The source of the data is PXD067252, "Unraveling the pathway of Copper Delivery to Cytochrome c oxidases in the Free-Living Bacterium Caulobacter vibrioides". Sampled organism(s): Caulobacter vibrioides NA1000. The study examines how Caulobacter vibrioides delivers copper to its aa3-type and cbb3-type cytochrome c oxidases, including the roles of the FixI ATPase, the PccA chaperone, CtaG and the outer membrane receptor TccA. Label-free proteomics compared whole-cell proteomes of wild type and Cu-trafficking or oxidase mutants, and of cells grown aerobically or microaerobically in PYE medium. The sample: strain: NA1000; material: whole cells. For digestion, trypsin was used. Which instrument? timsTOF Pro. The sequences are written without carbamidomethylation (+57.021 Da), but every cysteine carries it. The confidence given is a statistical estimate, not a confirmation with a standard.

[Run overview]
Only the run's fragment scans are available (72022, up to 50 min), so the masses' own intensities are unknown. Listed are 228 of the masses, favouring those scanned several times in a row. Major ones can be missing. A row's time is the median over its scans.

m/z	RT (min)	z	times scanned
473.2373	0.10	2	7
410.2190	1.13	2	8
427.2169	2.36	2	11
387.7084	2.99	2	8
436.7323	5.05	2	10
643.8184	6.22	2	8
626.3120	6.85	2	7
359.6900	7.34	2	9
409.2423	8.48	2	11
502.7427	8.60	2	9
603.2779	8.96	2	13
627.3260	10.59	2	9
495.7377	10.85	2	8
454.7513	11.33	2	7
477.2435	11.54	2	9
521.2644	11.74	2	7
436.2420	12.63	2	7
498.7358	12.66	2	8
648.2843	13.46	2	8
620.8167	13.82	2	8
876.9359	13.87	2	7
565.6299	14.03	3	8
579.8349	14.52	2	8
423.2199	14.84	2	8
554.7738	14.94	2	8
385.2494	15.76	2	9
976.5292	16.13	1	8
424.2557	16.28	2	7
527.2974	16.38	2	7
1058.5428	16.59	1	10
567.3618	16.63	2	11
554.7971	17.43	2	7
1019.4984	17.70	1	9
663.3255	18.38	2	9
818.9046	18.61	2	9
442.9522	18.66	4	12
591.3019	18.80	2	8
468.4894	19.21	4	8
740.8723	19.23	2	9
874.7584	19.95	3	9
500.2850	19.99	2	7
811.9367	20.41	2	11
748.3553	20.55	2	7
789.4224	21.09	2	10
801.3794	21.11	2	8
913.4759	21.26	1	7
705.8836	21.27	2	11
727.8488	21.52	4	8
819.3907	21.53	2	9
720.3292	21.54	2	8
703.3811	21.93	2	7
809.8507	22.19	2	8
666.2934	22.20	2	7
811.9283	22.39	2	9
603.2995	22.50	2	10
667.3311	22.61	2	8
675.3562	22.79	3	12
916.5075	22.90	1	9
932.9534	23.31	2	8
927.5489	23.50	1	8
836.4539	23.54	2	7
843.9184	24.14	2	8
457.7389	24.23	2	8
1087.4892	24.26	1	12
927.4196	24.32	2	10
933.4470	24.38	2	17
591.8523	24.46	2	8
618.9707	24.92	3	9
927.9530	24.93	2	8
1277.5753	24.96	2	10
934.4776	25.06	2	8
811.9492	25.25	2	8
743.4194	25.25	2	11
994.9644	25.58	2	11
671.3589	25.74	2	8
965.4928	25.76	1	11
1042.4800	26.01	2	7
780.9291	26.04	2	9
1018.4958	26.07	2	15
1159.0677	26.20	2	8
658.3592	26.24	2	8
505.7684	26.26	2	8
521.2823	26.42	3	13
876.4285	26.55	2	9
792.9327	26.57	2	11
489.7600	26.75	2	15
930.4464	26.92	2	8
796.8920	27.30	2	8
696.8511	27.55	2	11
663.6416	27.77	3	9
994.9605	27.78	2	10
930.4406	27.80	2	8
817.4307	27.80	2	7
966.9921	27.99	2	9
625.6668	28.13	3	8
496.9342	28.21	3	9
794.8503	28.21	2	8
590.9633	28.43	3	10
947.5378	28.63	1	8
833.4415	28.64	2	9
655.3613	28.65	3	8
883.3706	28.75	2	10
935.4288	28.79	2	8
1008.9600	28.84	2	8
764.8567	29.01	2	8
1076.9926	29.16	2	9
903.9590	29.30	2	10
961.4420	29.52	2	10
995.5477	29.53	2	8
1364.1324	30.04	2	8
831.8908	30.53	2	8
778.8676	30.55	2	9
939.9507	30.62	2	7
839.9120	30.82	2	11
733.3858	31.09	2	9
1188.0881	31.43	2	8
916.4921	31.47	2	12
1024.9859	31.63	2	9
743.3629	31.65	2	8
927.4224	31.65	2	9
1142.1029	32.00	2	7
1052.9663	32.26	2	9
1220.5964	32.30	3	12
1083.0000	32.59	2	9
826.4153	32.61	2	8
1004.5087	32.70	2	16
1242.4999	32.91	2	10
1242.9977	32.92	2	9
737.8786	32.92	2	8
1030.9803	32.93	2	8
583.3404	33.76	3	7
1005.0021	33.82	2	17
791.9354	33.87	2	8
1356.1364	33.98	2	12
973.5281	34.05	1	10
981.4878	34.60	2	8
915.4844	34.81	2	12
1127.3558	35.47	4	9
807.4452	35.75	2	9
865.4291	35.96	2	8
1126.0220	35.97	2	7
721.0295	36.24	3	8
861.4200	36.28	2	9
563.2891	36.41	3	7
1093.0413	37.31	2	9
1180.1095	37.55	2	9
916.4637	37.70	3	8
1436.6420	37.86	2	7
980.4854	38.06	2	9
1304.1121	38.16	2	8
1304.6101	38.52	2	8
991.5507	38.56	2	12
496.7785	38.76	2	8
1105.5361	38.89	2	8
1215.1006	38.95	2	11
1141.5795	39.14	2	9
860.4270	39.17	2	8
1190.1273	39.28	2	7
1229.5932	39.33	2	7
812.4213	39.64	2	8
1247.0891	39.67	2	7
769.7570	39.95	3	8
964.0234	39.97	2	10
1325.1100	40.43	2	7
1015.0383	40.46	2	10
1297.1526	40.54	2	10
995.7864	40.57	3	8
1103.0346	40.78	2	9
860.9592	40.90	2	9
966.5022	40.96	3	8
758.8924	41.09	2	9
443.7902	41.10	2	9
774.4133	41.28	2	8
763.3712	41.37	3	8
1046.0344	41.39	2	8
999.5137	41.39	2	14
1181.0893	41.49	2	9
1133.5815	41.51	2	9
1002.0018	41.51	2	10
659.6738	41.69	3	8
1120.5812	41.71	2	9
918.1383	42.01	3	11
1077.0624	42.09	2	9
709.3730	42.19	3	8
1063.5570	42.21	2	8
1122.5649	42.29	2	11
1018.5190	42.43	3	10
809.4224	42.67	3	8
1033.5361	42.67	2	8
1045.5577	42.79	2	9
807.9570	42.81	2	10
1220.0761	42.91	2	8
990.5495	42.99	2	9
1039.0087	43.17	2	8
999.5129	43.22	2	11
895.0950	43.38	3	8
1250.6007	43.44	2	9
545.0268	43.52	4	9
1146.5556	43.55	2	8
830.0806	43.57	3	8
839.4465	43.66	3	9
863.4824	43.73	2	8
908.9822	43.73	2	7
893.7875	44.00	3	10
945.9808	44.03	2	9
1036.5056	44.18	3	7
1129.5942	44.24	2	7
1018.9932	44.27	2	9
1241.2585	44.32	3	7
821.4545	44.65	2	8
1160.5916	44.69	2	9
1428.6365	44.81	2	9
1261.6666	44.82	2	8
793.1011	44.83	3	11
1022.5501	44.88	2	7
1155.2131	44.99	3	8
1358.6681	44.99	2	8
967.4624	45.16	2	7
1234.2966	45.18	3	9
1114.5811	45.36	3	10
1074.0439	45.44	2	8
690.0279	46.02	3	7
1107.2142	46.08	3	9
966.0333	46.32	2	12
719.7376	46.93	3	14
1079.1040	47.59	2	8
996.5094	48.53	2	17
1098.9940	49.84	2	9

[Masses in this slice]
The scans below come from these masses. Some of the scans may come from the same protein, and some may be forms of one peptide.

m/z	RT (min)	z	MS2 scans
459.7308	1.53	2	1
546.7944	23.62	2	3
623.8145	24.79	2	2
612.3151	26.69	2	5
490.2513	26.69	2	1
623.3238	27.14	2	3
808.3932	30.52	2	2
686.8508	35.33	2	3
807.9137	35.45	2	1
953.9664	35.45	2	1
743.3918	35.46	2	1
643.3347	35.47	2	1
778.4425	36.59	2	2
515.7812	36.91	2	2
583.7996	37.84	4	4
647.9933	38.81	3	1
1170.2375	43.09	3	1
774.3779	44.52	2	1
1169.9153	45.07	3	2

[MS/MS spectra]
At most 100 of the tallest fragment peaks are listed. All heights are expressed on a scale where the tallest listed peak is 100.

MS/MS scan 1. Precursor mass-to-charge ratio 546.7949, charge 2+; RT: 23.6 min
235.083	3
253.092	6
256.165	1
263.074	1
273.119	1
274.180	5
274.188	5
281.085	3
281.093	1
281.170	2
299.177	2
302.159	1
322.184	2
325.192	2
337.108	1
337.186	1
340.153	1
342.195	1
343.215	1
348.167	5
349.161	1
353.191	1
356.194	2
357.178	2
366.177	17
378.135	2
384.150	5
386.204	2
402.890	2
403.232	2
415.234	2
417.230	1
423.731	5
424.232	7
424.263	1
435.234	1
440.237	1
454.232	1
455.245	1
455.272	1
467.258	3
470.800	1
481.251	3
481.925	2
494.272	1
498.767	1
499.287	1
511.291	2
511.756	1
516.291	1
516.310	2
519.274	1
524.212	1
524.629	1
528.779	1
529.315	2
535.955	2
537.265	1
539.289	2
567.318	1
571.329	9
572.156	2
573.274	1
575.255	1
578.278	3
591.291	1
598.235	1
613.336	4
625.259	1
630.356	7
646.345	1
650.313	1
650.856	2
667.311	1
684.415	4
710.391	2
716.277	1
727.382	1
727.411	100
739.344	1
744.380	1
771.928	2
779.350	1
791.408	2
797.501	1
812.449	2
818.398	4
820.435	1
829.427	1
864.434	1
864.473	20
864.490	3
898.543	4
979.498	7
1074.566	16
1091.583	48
Proposed peptide: LDHPNIEVR
Match confidence: 99%
Source protein: UDP-galactopyranose mutase (CCNA_00465, A0A0H3C4Q9)
Peak annotations: 727.411: y6 | 864.473: y7 | 366.177: b3 | 979.498: y8 | 424.232: y7-NH3++ | 630.356: y5 | 253.092: int. DH | 348.167: b3-H2O | 423.731: y7-H2O++ | 274.188: y2 | 613.336: y5-NH3 | 481.251: y8-H2O++ | 516.310: y4 | 403.232: y3 | 386.204: y3-NH3 | 710.391: y6-NH3 | 357.178: int. NIE | 454.232: int. PNIE | 499.287: y4-NH3 | 349.161: int. HPN

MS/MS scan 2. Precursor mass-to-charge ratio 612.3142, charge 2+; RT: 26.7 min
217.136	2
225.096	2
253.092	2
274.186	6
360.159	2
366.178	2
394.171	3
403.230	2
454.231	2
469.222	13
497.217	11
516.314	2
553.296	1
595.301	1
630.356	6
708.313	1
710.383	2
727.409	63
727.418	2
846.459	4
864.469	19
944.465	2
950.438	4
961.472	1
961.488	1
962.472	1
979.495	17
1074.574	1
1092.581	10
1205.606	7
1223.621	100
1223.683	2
Against scan 1, the neutral mass is about 131.04 Da heavier. The peaks in common include scan 1's y2, y3, y4, y5, y6, y7 and y8. Shifted by that mass: that scan's b3 to 497.217 (b4 here).
Proposed peptide: MLDHPNIEVR
Match confidence: 99%
Source protein: UDP-galactopyranose mutase (CCNA_00465, A0A0H3C4Q9)
Peak annotations: 1223.621: precursor | 727.409: y6 | 864.469: y7 | 979.495: y8 | 469.222: a4 | 497.217: b4 | 1092.581: y9 | 274.186: y2 | 630.356: y5 | 846.459: y7-H2O | 950.438: b8 | 217.136: a2 | 710.383: y6-NH3 | 516.314: y4 | 366.178: int. LDH | 253.092: int. DH | 454.231: int. PNIE | 225.096: int. DH-CO | 360.159: b3 | 403.230: y3 | 961.488: y8-H2O | 962.472: y8-NH3 | 708.313: b6 | 1074.574: y9-H2O | 553.296: int. PNIEV

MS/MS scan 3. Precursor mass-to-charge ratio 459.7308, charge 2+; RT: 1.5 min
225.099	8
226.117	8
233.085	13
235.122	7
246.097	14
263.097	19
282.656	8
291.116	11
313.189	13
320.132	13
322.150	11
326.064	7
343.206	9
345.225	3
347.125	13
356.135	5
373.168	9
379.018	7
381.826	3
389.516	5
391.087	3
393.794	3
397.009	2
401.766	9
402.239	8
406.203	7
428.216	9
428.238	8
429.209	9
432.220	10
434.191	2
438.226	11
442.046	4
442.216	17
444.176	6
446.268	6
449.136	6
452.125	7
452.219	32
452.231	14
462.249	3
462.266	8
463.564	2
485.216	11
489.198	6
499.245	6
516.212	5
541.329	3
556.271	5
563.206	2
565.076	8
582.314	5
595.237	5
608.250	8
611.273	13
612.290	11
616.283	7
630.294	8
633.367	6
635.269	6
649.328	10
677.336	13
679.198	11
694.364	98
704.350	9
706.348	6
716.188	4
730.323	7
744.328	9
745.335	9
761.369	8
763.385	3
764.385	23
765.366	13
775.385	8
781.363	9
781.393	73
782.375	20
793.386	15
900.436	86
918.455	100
Proposed peptide: HSNKYNR
Match confidence: 98%
Source protein: UDP-galactopyranose mutase (CCNA_00465, A0A0H3C4Q9)
Peak annotations: 918.455: precursor | 694.364: y5 | 781.393: y6 | 452.231: y3 | 677.336: y5-NH3 | 612.290: b5-H2O | 744.328: b6 | 630.294: b5 | 225.099: b2 | 763.385: y6-H2O

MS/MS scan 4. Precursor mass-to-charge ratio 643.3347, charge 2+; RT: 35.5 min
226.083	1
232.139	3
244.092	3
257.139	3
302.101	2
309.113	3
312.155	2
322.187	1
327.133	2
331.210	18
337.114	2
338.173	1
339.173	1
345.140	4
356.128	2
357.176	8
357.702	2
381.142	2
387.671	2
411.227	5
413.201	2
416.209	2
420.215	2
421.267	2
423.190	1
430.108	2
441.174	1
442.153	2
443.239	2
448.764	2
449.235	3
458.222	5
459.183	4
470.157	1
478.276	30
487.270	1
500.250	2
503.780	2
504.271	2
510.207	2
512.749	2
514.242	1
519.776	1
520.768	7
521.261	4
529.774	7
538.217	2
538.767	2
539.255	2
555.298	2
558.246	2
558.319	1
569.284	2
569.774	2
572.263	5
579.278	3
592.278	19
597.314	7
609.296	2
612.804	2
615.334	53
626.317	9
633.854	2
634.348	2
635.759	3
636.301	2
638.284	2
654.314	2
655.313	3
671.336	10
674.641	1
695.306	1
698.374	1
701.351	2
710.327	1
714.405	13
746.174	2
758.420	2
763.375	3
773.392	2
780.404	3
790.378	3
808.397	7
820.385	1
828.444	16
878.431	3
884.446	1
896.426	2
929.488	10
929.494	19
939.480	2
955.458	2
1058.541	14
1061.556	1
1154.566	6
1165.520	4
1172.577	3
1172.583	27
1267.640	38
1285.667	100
Proposed peptide: LNETNVHFVGR
Match confidence: 99%
Source protein: UDP-galactopyranose mutase (CCNA_00465, A0A0H3C4Q9)
Peak annotations: 1285.667: precursor | 615.334: y5 | 478.276: y4 | 1172.583: y10 | 929.494: y8 | 331.210: y3 | 828.444: y7 | 1058.541: y9 | 714.405: y6 | 671.336: b6 | 357.176: b3 | 529.774: y9++ | 808.397: b7 | 520.768: y9-H2O++ | 1154.566: y10-H2O | 572.263: b5 | 458.222: b4 | 345.140: int. NET | 521.261: y9-NH3++ | 459.183: int. NETN | 790.378: b7-H2O | 244.092: int. NE | 232.139: y2 | 955.458: b8 | 357.702: y6++ | 654.314: b6-NH3 | 339.173: b3-H2O | 226.083: int. NE-H2O

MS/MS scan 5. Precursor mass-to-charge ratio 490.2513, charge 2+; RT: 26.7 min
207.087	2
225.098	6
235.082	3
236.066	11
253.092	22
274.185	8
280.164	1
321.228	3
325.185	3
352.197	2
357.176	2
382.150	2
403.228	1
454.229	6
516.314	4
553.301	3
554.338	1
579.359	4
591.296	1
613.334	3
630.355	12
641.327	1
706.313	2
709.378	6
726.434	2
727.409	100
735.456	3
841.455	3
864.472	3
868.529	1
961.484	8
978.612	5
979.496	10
Against scan 1, this peptide measures about 113.09 Da lighter. The peaks in common include scan 1's y2, y3, y4, y5, y6 and y7. Moved by the same mass: scan 1's b3 to 253.092 (b2 here).
Proposed peptide: DHPNIEVR
Match confidence: 99%
Source protein: UDP-galactopyranose mutase (CCNA_00465, A0A0H3C4Q9)
Peak annotations: 727.409: y6 | 253.092: b2 | 630.355: y5 | 979.496: precursor | 274.185: y2 | 225.098: a2 | 454.229: int. PNIE | 516.314: y4 | 864.472: y7 | 325.185: int. PNI | 235.082: b2-H2O | 613.334: y5-NH3 | 706.313: b6 | 357.176: int. NIE | 403.228: y3

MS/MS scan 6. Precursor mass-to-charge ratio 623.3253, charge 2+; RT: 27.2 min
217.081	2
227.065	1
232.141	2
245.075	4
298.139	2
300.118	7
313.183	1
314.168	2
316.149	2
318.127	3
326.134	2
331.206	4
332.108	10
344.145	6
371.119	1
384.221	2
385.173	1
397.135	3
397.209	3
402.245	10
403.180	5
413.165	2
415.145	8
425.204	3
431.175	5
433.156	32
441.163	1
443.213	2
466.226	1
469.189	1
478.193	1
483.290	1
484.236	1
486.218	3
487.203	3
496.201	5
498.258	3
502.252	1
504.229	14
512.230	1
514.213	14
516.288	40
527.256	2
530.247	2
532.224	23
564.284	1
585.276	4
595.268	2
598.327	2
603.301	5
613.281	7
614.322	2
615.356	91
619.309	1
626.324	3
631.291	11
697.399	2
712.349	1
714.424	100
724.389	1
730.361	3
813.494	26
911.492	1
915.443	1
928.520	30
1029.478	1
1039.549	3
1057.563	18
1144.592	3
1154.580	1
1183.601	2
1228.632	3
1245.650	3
Proposed peptide: TSEDVVVNAVGR
Match confidence: 99%
Source protein: UDP-galactopyranose mutase (CCNA_00465, A0A0H3C4Q9)
Peak annotations: 714.424: y7 | 615.356: y6 | 516.288: y5 | 433.156: b4 | 928.520: y9 | 813.494: y8 | 532.224: b5 | 1057.563: y10 | 504.229: a5 | 514.213: b5-H2O | 631.291: b6 | 332.108: int. SED | 402.245: y4 | 415.145: b4-H2O | 300.118: b3-H2O | 613.281: b6-H2O | 344.145: int. EDV | 431.175: int. SEDV | 603.301: a6 | 245.075: int. ED | 331.206: y3 | 730.361: b7 | 1039.549: y10-H2O | 318.127: b3 | 1144.592: y11 | 443.213: int. EDVV | 384.221: int. VVNA | 314.168: int. DVV | 326.134: int. EDV-H2O | 217.081: int. SE | 232.141: y2 | 614.322: precursor-H2O++ | 697.399: y7-NH3 | 598.327: y6-NH3 | 915.443: b9 | 227.065: int. ED-H2O | 712.349: b7-H2O | 564.284: y11-NH3++ | 911.492: y9-NH3

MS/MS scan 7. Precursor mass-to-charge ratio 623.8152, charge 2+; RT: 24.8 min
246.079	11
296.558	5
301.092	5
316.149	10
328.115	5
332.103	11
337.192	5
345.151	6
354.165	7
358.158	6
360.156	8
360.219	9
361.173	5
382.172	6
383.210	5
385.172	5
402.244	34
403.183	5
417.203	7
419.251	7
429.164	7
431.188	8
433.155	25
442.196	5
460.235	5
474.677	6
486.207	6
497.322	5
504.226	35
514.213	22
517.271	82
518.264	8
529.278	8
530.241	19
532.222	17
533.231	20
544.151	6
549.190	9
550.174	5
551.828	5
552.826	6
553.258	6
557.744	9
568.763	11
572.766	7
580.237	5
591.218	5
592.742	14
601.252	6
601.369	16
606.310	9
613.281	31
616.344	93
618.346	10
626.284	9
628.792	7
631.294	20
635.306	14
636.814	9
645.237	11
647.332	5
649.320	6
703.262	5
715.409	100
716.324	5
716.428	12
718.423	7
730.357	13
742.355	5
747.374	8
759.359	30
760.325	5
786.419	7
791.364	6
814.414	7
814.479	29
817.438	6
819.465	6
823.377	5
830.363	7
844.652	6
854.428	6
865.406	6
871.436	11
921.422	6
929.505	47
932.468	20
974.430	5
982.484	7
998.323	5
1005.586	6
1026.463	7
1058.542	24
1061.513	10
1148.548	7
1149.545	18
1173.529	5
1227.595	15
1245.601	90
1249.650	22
Against scan 6, this peptide measures about 0.98 Da heavier. The peaks in common include that scan's b4, b5, b6, b7 and y4. Shifted by that mass: that scan's y5 to 517.271, y6 to 616.344, y7 to 715.409, y8 to 814.479, y9 to 929.505.
Proposed peptide: TSEDVVVN[Deamidated]AVGR
Match confidence: 99%
Source protein: UDP-galactopyranose mutase (CCNA_00465, A0A0H3C4Q9)
Peak annotations: 715.409: y7 | 616.344: y6 | 517.271: y5 | 929.505: y9 | 504.226: a5 | 402.244: y4 | 613.281: b6-H2O | 814.479: y8 | 433.155: b4 | 1058.542: y10 | 514.213: b5-H2O | 631.294: b6 | 532.222: b5 | 730.357: b7

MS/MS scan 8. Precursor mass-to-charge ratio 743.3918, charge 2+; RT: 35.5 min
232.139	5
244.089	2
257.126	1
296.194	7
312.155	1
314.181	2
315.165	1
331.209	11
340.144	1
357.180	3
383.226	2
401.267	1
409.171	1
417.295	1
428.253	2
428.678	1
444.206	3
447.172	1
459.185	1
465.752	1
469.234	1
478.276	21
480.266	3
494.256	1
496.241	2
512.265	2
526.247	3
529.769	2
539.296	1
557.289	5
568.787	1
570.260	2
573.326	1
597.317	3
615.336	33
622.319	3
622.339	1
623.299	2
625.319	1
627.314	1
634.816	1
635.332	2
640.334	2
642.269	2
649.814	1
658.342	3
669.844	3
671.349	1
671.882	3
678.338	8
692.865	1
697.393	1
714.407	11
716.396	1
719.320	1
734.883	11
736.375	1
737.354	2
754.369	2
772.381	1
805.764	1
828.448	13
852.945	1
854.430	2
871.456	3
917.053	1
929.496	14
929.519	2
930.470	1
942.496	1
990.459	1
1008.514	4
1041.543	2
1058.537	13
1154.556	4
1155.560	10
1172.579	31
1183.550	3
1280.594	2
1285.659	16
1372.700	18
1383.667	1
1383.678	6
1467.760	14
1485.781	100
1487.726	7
Compared with scan 4, this peptide measures about 200.11 Da heavier. Recurring here: that scan's y4, y5, y6, y7, y8, y9, y9++ and y10. Shifted by that mass: scan 4's b3 to 557.289 (b5 here), b4 to 658.342 (b6 here), b5 to 772.381 (b7 here), b6 to 871.456 (b8 here), b7 to 1008.514 (b9 here).
Proposed peptide: LSLNETNVHFVGR
Match confidence: 99%
Source protein: UDP-galactopyranose mutase (CCNA_00465, A0A0H3C4Q9)
Peak annotations: 1485.781: precursor | 615.336: y5 | 1172.579: y10 | 478.276: y4 | 1372.700: y12 | 1285.659: y11 | 929.496: y8 | 1058.537: y9 | 828.448: y7 | 714.407: y6 | 734.883: precursor-NH3++ | 331.209: y3 | 1155.560: b10 | 678.338: y12-NH3++ | 296.194: b3-H2O | 232.139: y2 | 557.289: b5 | 1154.556: y10-H2O | 1008.514: b9 | 871.456: b8 | 444.206: int. SLNE | 357.180: int. LNE | 658.342: b6 | 754.369: b7-H2O | 529.769: y9++ | 640.334: b6-H2O | 854.430: b8-NH3 | 428.253: b4 | 314.181: y3-NH3 | 496.241: b9-NH3++ | 772.381: b7 | 634.816: y11-NH3++ | 315.165: int. SLN | 459.185: int. NETN

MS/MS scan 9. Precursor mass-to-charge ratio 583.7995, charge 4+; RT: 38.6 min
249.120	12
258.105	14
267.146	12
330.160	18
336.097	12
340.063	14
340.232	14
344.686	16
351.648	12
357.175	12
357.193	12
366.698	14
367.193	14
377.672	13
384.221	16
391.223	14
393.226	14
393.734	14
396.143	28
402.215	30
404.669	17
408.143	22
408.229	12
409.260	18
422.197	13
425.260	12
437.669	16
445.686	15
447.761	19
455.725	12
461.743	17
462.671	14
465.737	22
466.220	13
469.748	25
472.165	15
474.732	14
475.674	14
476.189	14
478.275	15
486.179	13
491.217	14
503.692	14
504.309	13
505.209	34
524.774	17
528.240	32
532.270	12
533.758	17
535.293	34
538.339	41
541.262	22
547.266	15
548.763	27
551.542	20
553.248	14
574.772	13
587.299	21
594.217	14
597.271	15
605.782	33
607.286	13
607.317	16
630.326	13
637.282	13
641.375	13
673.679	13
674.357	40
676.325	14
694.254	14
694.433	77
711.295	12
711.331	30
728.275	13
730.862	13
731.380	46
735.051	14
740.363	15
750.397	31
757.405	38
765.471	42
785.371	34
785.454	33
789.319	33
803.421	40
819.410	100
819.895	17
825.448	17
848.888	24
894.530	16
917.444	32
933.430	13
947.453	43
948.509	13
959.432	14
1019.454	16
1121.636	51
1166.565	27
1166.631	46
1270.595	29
Proposed peptide: RPHIGGNAYDELDEAGVLLHR
Match confidence: 99%
Source protein: UDP-galactopyranose mutase (CCNA_00465, A0A0H3C4Q9)
Peak annotations: 694.433: y6 | 765.471: y7 | 538.339: y4 | 803.421: b8 | 605.782: b11++ | 402.215: b8++ | 711.331: b13-NH3++ | 541.262: b10++ | 447.761: y8++ | 597.271: b11-NH3++ | 391.223: b3 | 366.698: b7++ | 504.309: b4 | 357.175: int. EAGV | 408.229: y3-NH3 | 425.260: y3

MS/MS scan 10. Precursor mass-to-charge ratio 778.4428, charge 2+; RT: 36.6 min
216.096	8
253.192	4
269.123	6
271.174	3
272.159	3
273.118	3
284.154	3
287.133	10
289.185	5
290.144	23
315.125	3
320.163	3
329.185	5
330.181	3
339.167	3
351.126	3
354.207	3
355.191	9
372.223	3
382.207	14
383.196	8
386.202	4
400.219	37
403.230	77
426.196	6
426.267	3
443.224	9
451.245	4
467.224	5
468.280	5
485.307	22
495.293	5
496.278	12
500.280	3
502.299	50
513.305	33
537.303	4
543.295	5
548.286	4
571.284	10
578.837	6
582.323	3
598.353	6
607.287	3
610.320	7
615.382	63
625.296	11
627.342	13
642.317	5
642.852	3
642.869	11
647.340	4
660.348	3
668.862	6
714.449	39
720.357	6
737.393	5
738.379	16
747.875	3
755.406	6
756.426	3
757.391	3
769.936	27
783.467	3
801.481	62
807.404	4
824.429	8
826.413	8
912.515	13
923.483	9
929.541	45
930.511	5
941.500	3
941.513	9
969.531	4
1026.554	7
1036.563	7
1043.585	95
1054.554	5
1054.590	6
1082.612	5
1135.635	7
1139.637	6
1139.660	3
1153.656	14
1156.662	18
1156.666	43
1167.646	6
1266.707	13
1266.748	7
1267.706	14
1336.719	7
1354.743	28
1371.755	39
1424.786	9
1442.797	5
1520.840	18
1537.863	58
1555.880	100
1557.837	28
Proposed peptide: IASQLNQSVLVIDR
Match confidence: 99%
Source protein: UDP-galactopyranose mutase (CCNA_00465, A0A0H3C4Q9)
Peak annotations: 1555.880: precursor | 1043.585: y9 | 403.230: y3 | 615.382: y5 | 801.481: y7 | 502.299: y4 | 929.541: y8 | 1156.666: y10 | 714.449: y6 | 1371.755: y12 | 400.219: b4 | 513.305: b5 | 1354.743: y12-NH3 | 769.936: precursor-NH3++ | 290.144: y2 | 485.307: a5 | 738.379: b7-NH3 | 1153.656: b11 | 382.207: b4-H2O | 1267.706: y11-NH3 | 1266.707: y11-H2O | 912.515: y8-NH3 | 627.342: b6 | 496.278: b5-NH3 | 642.869: y11++ | 287.133: int. ASQ | 1424.786: y13-H2O | 923.483: b9-H2O | 443.224: int. SQLN | 824.429: b8-H2O | 216.096: int. SQ | 383.196: b4-NH3 | 1026.554: y9-NH3 | 1135.635: b11-H2O | 1266.748: b12 | 610.320: b6-NH3 | 1054.590: b10 | 598.353: y5-NH3 | 269.123: int. ASQ-H2O | 755.406: b7 | 578.837: y10++ | 1139.637: y10-NH3 | 1442.797: y13 | 495.293: b5-H2O | 737.393: b7-H2O | 386.202: y3-NH3 | 941.500: b9 | 273.118: y2-NH3 | 783.467: y7-H2O | 372.223: a4 | 272.159: b3

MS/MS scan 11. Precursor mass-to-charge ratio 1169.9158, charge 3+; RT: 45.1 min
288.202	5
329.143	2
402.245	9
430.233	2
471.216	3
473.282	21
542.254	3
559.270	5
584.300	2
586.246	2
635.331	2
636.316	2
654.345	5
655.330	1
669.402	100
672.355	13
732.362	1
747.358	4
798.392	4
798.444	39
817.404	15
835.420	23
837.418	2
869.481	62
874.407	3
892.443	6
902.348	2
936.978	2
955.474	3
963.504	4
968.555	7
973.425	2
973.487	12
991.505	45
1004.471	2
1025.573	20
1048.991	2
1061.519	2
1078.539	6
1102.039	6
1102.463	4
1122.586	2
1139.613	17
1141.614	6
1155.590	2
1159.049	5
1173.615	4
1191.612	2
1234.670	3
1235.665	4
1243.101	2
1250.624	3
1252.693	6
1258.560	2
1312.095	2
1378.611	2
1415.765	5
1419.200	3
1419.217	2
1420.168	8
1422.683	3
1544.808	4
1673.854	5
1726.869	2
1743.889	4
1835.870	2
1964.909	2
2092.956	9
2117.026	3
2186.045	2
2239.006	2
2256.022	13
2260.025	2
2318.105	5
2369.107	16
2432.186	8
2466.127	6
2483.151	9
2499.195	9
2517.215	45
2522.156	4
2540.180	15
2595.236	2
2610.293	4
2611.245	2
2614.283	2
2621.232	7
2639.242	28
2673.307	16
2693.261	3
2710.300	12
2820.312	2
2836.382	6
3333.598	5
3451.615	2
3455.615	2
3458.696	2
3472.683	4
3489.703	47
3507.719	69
Proposed peptide: TTLNELYGVSLNSDQEAQEYLNGVAEPVANIR
Match confidence: 99%
Source protein: UDP-galactopyranose mutase (CCNA_00465, A0A0H3C4Q9)
Peak annotations: 669.402: y6 | 3507.719: precursor | 869.481: y8 | 2517.215: y23 | 991.505: b9 | 798.444: y7 | 2639.242: b24 | 835.420: b7 | 473.282: y4 | 1025.573: y10 | 1139.613: y11 | 2673.307: y25 | 2369.107: b21 | 2540.180: b23 | 817.404: b7-H2O | 2256.022: b20 | 672.355: b6 | 973.487: b9-H2O | 2710.300: b25 | 2499.195: y23-H2O | 402.245: y3 | 2092.956: b19 | 2483.151: b22 | 968.555: y9 | 2621.232: b24-H2O | 2466.127: b22-NH3 | 1252.693: y12 | 1078.539: b10 | 2836.382: y26 | 1102.039: y20++ | 892.443: b8 | 559.270: b5 | 288.202: y2 | 1159.049: y21++ | 654.345: b6-H2O | 1415.765: y13 | 3333.598: b31 | 1743.889: y16 | 1544.808: y14 | 2522.156: b23-H2O | 1173.615: b11-H2O | 1235.665: y12-NH3 | 2693.261: b25-NH3 | 1191.612: b11 | 1061.519: b10-NH3 | 1835.870: b17 | 2186.045: y20-NH3 | 2611.245: a24 | 430.233: b4 | 936.978: y17++ | 2239.006: b20-NH3 | 1122.586: y11-NH3 | 1726.869: y16-NH3 | 329.143: int. QEA | 655.330: b6-NH3

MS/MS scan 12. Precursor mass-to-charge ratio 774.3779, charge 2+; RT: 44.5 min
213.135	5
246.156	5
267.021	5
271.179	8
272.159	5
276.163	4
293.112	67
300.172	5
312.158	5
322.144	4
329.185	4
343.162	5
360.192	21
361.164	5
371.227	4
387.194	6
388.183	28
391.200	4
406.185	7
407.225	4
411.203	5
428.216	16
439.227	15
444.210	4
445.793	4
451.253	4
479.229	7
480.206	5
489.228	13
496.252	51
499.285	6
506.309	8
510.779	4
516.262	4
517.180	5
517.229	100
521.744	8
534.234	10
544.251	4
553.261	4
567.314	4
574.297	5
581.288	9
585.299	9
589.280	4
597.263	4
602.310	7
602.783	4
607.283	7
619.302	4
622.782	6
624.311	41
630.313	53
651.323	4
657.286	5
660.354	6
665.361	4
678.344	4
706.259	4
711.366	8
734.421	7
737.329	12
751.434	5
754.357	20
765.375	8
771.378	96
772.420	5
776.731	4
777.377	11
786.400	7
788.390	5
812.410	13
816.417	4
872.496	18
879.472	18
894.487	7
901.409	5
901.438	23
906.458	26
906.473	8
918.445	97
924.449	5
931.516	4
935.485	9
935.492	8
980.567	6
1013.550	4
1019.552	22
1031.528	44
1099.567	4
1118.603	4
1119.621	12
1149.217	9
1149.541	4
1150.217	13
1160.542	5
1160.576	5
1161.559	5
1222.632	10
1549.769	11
Proposed peptide: [Glu->pyro-Glu]-ELYELFFQGYTR
Match confidence: 75%
Source protein: UDP-galactopyranose mutase (CCNA_00465, A0A0H3C4Q9), if the peptide is right
Peak annotations: 517.229: b4 | 918.445: y7 | 771.378: y6 | 293.112: int. YE | 630.313: b5 | 496.252: y4 | 1031.528: y8 | 624.311: y5 | 388.183: b3 | 360.192: a3 | 754.357: y6-NH3 | 439.227: y3 | 777.377: b6 | 765.375: precursor-H2O++ | 479.229: y4-NH3 | 607.283: y5-NH3 | 901.409: y7-NH3 | 1160.576: y9 | 924.449: b7 | 553.261: int. YELF | 516.262: y8++ | 276.163: y2

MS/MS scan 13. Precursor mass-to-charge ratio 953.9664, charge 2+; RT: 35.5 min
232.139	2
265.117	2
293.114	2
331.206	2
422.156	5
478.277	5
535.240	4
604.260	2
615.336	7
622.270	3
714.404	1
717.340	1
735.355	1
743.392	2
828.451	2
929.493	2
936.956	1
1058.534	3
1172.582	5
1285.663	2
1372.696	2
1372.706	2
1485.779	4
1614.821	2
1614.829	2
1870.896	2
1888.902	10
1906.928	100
Compared with scan 8, the neutral mass is about 421.15 Da heavier. The peaks in common include that scan's y5, y6, y7, y8, y9, y10, y11 and y12.
Proposed peptide: YEELSLNETNVHFVGR
Match confidence: 99%
Source protein: UDP-galactopyranose mutase (CCNA_00465, A0A0H3C4Q9)
Peak annotations: 1906.928: precursor | 615.336: y5 | 422.156: b3 | 1172.582: y10 | 478.277: y4 | 535.240: b4 | 1485.779: y13 | 622.270: b5 | 1058.534: y9 | 1372.696: y12 | 1614.821: y14 | 232.139: y2 | 828.451: y7 | 929.493: y8 | 743.392: y13++ | 1285.663: y11 | 331.206: y3 | 293.114: b2 | 604.260: b5-H2O | 265.117: a2 | 714.404: y6 | 735.355: b6 | 717.340: b6-H2O

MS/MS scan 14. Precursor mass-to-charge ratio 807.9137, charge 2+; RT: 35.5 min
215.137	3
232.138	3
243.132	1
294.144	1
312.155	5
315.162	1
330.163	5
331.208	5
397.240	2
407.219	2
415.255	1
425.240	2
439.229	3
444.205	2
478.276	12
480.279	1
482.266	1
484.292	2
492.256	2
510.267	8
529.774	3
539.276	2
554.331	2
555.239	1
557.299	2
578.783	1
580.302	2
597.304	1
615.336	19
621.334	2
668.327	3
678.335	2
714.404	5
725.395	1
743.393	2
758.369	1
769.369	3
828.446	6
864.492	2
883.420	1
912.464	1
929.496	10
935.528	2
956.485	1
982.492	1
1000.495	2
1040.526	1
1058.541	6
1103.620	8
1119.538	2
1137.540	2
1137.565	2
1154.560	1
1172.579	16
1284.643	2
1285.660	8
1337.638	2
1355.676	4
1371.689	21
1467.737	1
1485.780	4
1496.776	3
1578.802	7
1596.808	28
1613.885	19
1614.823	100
Compared with scan 8, this peptide measures about 129.04 Da heavier. Shared peaks include scan 8's y5, y6, y7, y8, y9, y9++, y10 and y11. Shifted by that mass: that scan's b4 to 557.299 (b5 here), b8 to 1000.495 (b9 here), b9 to 1137.565 (b10 here).
Proposed peptide: ELSLNETNVHFVGR
Match confidence: 99%
Source protein: UDP-galactopyranose mutase (CCNA_00465, A0A0H3C4Q9)
Peak annotations: 1614.823: precursor | 615.336: y5 | 1172.579: y10 | 478.276: y4 | 929.496: y8 | 1285.660: y11 | 1058.541: y9 | 828.446: y7 | 714.404: y6 | 330.163: b3 | 312.155: b3-H2O | 331.208: y3 | 1355.676: y12-NH3 | 1485.780: y13 | 668.327: b6-H2O | 769.369: b7-H2O | 232.138: y2 | 529.774: y9++ | 215.137: a2 | 444.205: int. SLNE | 1137.565: b10 | 1000.495: b9 | 557.299: b5 | 425.240: b4-H2O | 539.276: b5-H2O | 678.335: y12-NH3++ | 1119.538: b10-H2O | 743.393: y13++ | 1040.526: y9-H2O | 982.492: b9-H2O | 243.132: b2 | 1154.560: y10-H2O | 912.464: y8-NH3 | 883.420: b8-H2O

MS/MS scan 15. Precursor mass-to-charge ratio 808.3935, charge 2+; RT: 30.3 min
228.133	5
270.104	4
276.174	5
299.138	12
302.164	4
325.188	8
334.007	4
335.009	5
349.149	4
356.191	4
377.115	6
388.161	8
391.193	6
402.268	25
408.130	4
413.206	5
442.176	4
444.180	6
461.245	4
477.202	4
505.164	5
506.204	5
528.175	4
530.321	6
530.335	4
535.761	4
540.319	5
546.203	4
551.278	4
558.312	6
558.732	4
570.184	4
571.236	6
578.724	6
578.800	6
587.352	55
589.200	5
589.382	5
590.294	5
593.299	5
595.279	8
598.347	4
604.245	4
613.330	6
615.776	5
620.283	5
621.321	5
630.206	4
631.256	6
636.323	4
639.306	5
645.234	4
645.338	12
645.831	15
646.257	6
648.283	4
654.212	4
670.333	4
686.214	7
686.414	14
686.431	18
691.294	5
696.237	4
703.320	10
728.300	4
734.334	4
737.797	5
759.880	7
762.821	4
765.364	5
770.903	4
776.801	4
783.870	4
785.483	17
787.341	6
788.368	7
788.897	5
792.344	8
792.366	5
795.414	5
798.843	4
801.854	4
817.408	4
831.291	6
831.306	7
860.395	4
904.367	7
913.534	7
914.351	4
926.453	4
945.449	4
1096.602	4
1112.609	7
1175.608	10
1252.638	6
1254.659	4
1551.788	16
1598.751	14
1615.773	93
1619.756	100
Proposed peptide: YYNM[Oxidation]DQVVGQALAK
Match confidence: 99%
Source protein: UDP-galactopyranose mutase (CCNA_00465, A0A0H3C4Q9)
Peak annotations: 1615.773: precursor | 587.352: y6 | 402.268: y4 | 785.483: y8 | 686.414: y7 | 299.138: a2 | 645.338: y12++ | 1175.608: y11 | 913.534: y9 | 686.214: b5-NH3 | 613.330: y12-CH4SO++ | 831.291: b6 | 505.164: int. NM[Oxidation]DQ | 530.335: y5 | 636.323: y12-H2O++ | 356.191: int. VGQA

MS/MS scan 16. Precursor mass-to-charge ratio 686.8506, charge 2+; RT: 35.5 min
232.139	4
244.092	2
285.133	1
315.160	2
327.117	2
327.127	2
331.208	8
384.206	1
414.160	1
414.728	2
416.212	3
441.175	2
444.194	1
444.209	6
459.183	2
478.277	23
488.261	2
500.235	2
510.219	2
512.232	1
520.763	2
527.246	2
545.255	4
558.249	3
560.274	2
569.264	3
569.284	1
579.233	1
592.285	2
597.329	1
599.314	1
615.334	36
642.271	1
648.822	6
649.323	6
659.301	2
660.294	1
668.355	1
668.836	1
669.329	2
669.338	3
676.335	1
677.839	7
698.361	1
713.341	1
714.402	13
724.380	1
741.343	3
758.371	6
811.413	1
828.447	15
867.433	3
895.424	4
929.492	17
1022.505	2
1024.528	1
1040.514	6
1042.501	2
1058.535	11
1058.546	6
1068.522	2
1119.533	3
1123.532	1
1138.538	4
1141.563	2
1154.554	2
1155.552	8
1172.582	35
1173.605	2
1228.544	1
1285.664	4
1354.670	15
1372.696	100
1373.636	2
Against scan 4, the neutral mass is about 87.03 Da heavier. The peaks in common include that scan's y3, y4, y5, y6, y7, y8, y9 and y10. Shifted by that mass: that scan's b3 to 444.209 (b4 here), b4 to 545.255 (b5 here), b5 to 659.301 (b6 here), b6 to 758.371 (b7 here), b7 to 895.424 (b8 here).
Proposed peptide: SLNETNVHFVGR
Match confidence: 99%
Source protein: UDP-galactopyranose mutase (CCNA_00465, A0A0H3C4Q9)
Peak annotations: 1372.696: precursor | 615.334: y5 | 1172.582: y10 | 478.277: y4 | 929.492: y8 | 828.447: y7 | 714.402: y6 | 1058.535: y9 | 331.208: y3 | 1155.552: y10-NH3 | 677.839: precursor-H2O++ | 758.371: b7 | 1040.514: y9-H2O | 444.209: b4 | 895.424: b8 | 232.139: y2 | 1285.664: y11 | 545.255: b5 | 416.212: a4 | 741.343: b7-NH3 | 867.433: a8 | 244.092: int. NE | 1141.563: b10 | 1042.501: b9 | 527.246: b5-H2O | 520.763: y9-H2O++ | 414.728: y7++ | 1154.554: y10-H2O | 459.183: int. NETN | 659.301: b6 | 642.271: b6-NH3 | 384.206: int. VHF | 285.133: int. HF | 811.413: y7-NH3

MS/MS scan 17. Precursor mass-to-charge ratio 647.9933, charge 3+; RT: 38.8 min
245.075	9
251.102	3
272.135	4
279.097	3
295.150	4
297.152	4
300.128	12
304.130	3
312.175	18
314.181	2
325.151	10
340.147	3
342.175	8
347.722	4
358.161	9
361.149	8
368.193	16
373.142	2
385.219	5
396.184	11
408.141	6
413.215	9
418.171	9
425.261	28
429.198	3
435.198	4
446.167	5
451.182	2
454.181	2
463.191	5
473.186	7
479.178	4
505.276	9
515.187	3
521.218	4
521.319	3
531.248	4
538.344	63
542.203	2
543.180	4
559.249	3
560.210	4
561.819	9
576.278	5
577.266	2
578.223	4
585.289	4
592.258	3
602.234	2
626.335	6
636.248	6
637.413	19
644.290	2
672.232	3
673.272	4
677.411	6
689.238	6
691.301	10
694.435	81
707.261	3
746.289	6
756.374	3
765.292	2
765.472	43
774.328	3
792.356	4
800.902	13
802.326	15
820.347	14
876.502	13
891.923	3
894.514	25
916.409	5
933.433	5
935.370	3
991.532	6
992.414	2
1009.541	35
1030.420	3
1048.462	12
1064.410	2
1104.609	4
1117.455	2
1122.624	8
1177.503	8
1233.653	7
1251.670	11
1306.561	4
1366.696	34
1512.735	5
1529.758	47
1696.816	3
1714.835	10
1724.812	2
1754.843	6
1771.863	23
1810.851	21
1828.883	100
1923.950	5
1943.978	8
Relative to scan 9, the neutral mass is about 390.21 Da lighter. The peaks in common include scan 9's y3, y4, y6 and y7. Shifted by that mass: scan 9's b8 to 413.215 (b5 here).
Proposed peptide: IGGNAYDELDEAGVLLHR
Match confidence: 99%
Source protein: UDP-galactopyranose mutase (CCNA_00465, A0A0H3C4Q9)
Peak annotations: 1828.883: y17 | 694.435: y6 | 538.344: y4 | 1529.758: y13 | 765.472: y7 | 1009.541: y9 | 1366.696: y12 | 425.261: y3 | 894.514: y8 | 1771.863: y16 | 1810.851: y17-H2O | 637.413: y5 | 312.175: y2 | 820.347: b8 | 800.902: y14++ | 876.502: y8-H2O | 300.128: int. GGNA | 1048.462: b10 | 396.184: b5-NH3 | 1251.670: y11 | 691.301: b7 | 1714.835: y15 | 325.151: b4-NH3 | 561.819: y10++ | 505.276: y9++ | 358.161: int. DEL | 413.215: b5 | 245.075: int. DE | 1177.503: b11 | 342.175: b4 | 1122.624: y10 | 1233.653: y11-H2O | 473.186: int. DELD | 1754.843: y16-NH3 | 991.532: y9-H2O | 677.411: y6-NH3 | 408.141: int. YDE | 626.335: y11++ | 385.219: a5 | 576.278: b6 | 916.409: b9-NH3 | 933.433: b9 | 1512.735: y13-NH3 | 1104.609: y10-H2O | 479.178: int. AYDE | 792.356: a8 | 347.722: y6++ | 295.150: y2-NH3 | 559.249: b6-NH3 | 521.319: y4-NH3 | 1696.816: y15-H2O | 251.102: int. YD-CO | 279.097: int. YD | 429.198: int. LDEA | 756.374: y13-H2O++ | 340.147: int. DEL-H2O | 314.181: a4

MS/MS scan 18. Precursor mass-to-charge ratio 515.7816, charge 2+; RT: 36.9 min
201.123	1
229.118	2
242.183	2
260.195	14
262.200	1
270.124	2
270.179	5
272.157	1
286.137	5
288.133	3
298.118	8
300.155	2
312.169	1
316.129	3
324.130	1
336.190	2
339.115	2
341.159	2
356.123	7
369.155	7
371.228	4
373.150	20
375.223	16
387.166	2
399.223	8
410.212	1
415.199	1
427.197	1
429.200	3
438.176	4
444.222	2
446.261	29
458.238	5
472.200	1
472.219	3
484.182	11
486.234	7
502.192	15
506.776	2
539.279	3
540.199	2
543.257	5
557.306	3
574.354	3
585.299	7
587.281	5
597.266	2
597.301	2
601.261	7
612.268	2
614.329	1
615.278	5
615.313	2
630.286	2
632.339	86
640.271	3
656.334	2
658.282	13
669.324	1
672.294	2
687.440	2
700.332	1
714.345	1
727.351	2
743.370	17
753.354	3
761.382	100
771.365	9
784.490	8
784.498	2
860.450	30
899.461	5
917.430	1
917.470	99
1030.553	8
Proposed peptide: LGVEWADIK
Match confidence: 99%
Source protein: UDP-galactopyranose mutase (CCNA_00465, A0A0H3C4Q9)
Peak annotations: 761.382: y6 | 917.470: y8 | 632.339: y5 | 860.450: y7 | 446.261: y4 | 373.150: int. WAD | 743.370: y6-H2O | 375.223: y3 | 502.192: int. EWAD | 260.195: y2 | 771.365: b7 | 1030.553: precursor | 298.118: int. EW-H2O | 399.223: b4 | 585.299: b5 | 369.155: int. EWA-H2O | 486.234: int. VEWA | 899.461: y8-H2O | 286.137: int. GVE | 270.179: b3 | 371.228: a4 | 753.354: b7-H2O | 288.133: int. EW-CO | 557.306: a5 | 316.129: int. EW | 472.219: int. GVEW | 387.166: int. EWA | 229.118: int. VE | 656.334: b6 | 615.313: y5-NH3 | 300.155: int. ADI | 242.183: a3 | 506.776: precursor-H2O++ | 415.199: int. VEW | 614.329: y5-H2O | 201.123: int. VE-CO

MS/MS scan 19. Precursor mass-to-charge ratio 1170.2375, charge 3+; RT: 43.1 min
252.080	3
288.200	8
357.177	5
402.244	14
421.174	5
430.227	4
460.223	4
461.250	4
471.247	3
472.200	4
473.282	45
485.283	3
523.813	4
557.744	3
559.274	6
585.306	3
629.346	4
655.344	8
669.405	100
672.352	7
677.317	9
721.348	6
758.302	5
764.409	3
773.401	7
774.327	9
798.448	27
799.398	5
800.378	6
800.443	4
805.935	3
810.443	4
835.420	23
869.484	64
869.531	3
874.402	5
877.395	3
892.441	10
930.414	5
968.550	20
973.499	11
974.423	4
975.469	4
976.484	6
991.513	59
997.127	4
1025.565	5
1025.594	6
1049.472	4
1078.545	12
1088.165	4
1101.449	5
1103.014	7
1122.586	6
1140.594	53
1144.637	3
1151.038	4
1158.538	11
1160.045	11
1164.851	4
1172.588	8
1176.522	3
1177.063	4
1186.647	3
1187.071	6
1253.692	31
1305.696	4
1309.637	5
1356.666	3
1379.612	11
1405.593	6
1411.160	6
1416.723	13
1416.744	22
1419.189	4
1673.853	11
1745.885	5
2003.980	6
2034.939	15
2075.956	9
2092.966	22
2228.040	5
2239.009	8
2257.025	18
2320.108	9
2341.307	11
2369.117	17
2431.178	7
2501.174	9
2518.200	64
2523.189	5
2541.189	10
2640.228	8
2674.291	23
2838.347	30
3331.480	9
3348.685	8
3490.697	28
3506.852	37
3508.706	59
Relative to scan 11, this peptide measures about 0.97 Da heavier. Shared peaks include that scan's y2, y3, y4, y6, y7, y8, y9 and y10. Moved by the same mass: that scan's b23 to 2541.189, b24 to 2640.228, y11 to 1140.594, y13 to 1416.744, y23 to 2518.200.
Proposed peptide: TTLNELYGVSLNSDQEAQEYLN[Deamidated]GVAEPVANIR
Match confidence: 99%
Source protein: UDP-galactopyranose mutase (CCNA_00465, A0A0H3C4Q9)
Peak annotations: 669.405: y6 | 869.484: y8 | 2518.200: y23 | 991.513: b9 | 3508.706: precursor | 1140.594: y11 | 473.282: y4 | 1253.692: y12 | 798.448: y7 | 2674.291: y25 | 835.420: b7 | 2092.966: b19 | 1416.744: y13 | 968.550: y9 | 2369.117: b21 | 402.244: y3 | 1078.545: b10 | 1673.853: y15 | 973.499: b9-H2O | 2541.189: b23 | 892.441: b8 | 2501.174: y23-NH3 | 2075.956: b19-NH3 | 288.200: y2 | 2640.228: b24 | 2239.009: b20-NH3 | 672.352: b6 | 773.401: y14++ | 2431.178: y22 | 559.274: b5 | 1122.586: y11-H2O | 2523.189: b23-H2O | 357.177: int. LNE | 421.174: int. QEY | 1025.565: y10 | 1419.189: y26++ | 1151.038: y21-NH3++ | 430.227: b4

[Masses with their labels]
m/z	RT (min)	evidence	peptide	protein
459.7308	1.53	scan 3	HSNKYNR	UDP-galactopyranose mutase (A0A0H3C4Q9)
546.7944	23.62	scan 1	LDHPNIEVR	UDP-galactopyranose mutase (A0A0H3C4Q9)
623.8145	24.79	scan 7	TSEDVVVN[Deamidated]AVGR	UDP-galactopyranose mutase (A0A0H3C4Q9)
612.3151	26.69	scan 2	MLDHPNIEVR	UDP-galactopyranose mutase (A0A0H3C4Q9)
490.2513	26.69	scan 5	DHPNIEVR	UDP-galactopyranose mutase (A0A0H3C4Q9)
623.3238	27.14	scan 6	TSEDVVVNAVGR	UDP-galactopyranose mutase (A0A0H3C4Q9)
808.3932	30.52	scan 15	YYNM[Oxidation]DQVVGQALAK	UDP-galactopyranose mutase (A0A0H3C4Q9)
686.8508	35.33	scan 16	SLNETNVHFVGR	UDP-galactopyranose mutase (A0A0H3C4Q9)
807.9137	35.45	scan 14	ELSLNETNVHFVGR	UDP-galactopyranose mutase (A0A0H3C4Q9)
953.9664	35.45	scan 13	YEELSLNETNVHFVGR	UDP-galactopyranose mutase (A0A0H3C4Q9)
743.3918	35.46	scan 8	LSLNETNVHFVGR	UDP-galactopyranose mutase (A0A0H3C4Q9)
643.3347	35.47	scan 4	LNETNVHFVGR	UDP-galactopyranose mutase (A0A0H3C4Q9)
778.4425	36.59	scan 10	IASQLNQSVLVIDR	UDP-galactopyranose mutase (A0A0H3C4Q9)
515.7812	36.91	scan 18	LGVEWADIK	UDP-galactopyranose mutase (A0A0H3C4Q9)
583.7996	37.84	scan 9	RPHIGGNAYDELDEAGVLLHR	UDP-galactopyranose mutase (A0A0H3C4Q9)
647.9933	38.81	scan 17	IGGNAYDELDEAGVLLHR	UDP-galactopyranose mutase (A0A0H3C4Q9)
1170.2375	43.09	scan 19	TTLNELYGVSLNSDQEAQEYLN[Deamidated]GVAEPVANIR	UDP-galactopyranose mutase (A0A0H3C4Q9)
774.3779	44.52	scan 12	[Glu->pyro-Glu]-ELYELFFQGYTR (uncertain)	UDP-galactopyranose mutase (A0A0H3C4Q9), if the peptide is right
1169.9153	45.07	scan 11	TTLNELYGVSLNSDQEAQEYLNGVAEPVANIR	UDP-galactopyranose mutase (A0A0H3C4Q9)

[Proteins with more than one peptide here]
- Scans 1, 2, 3, 4, 5, 6, 7, 8, 9, 10, 11, 13, 14, 15, 16, 17, 18 and 19: 16 peptides of UDP-galactopyranose mutase (CCNA_00465, A0A0H3C4Q9). These scans cover residues 25-59, 105-148, 208-233, 329-344 and 350-363 of its 370 residues. Scan 12 may belong here too.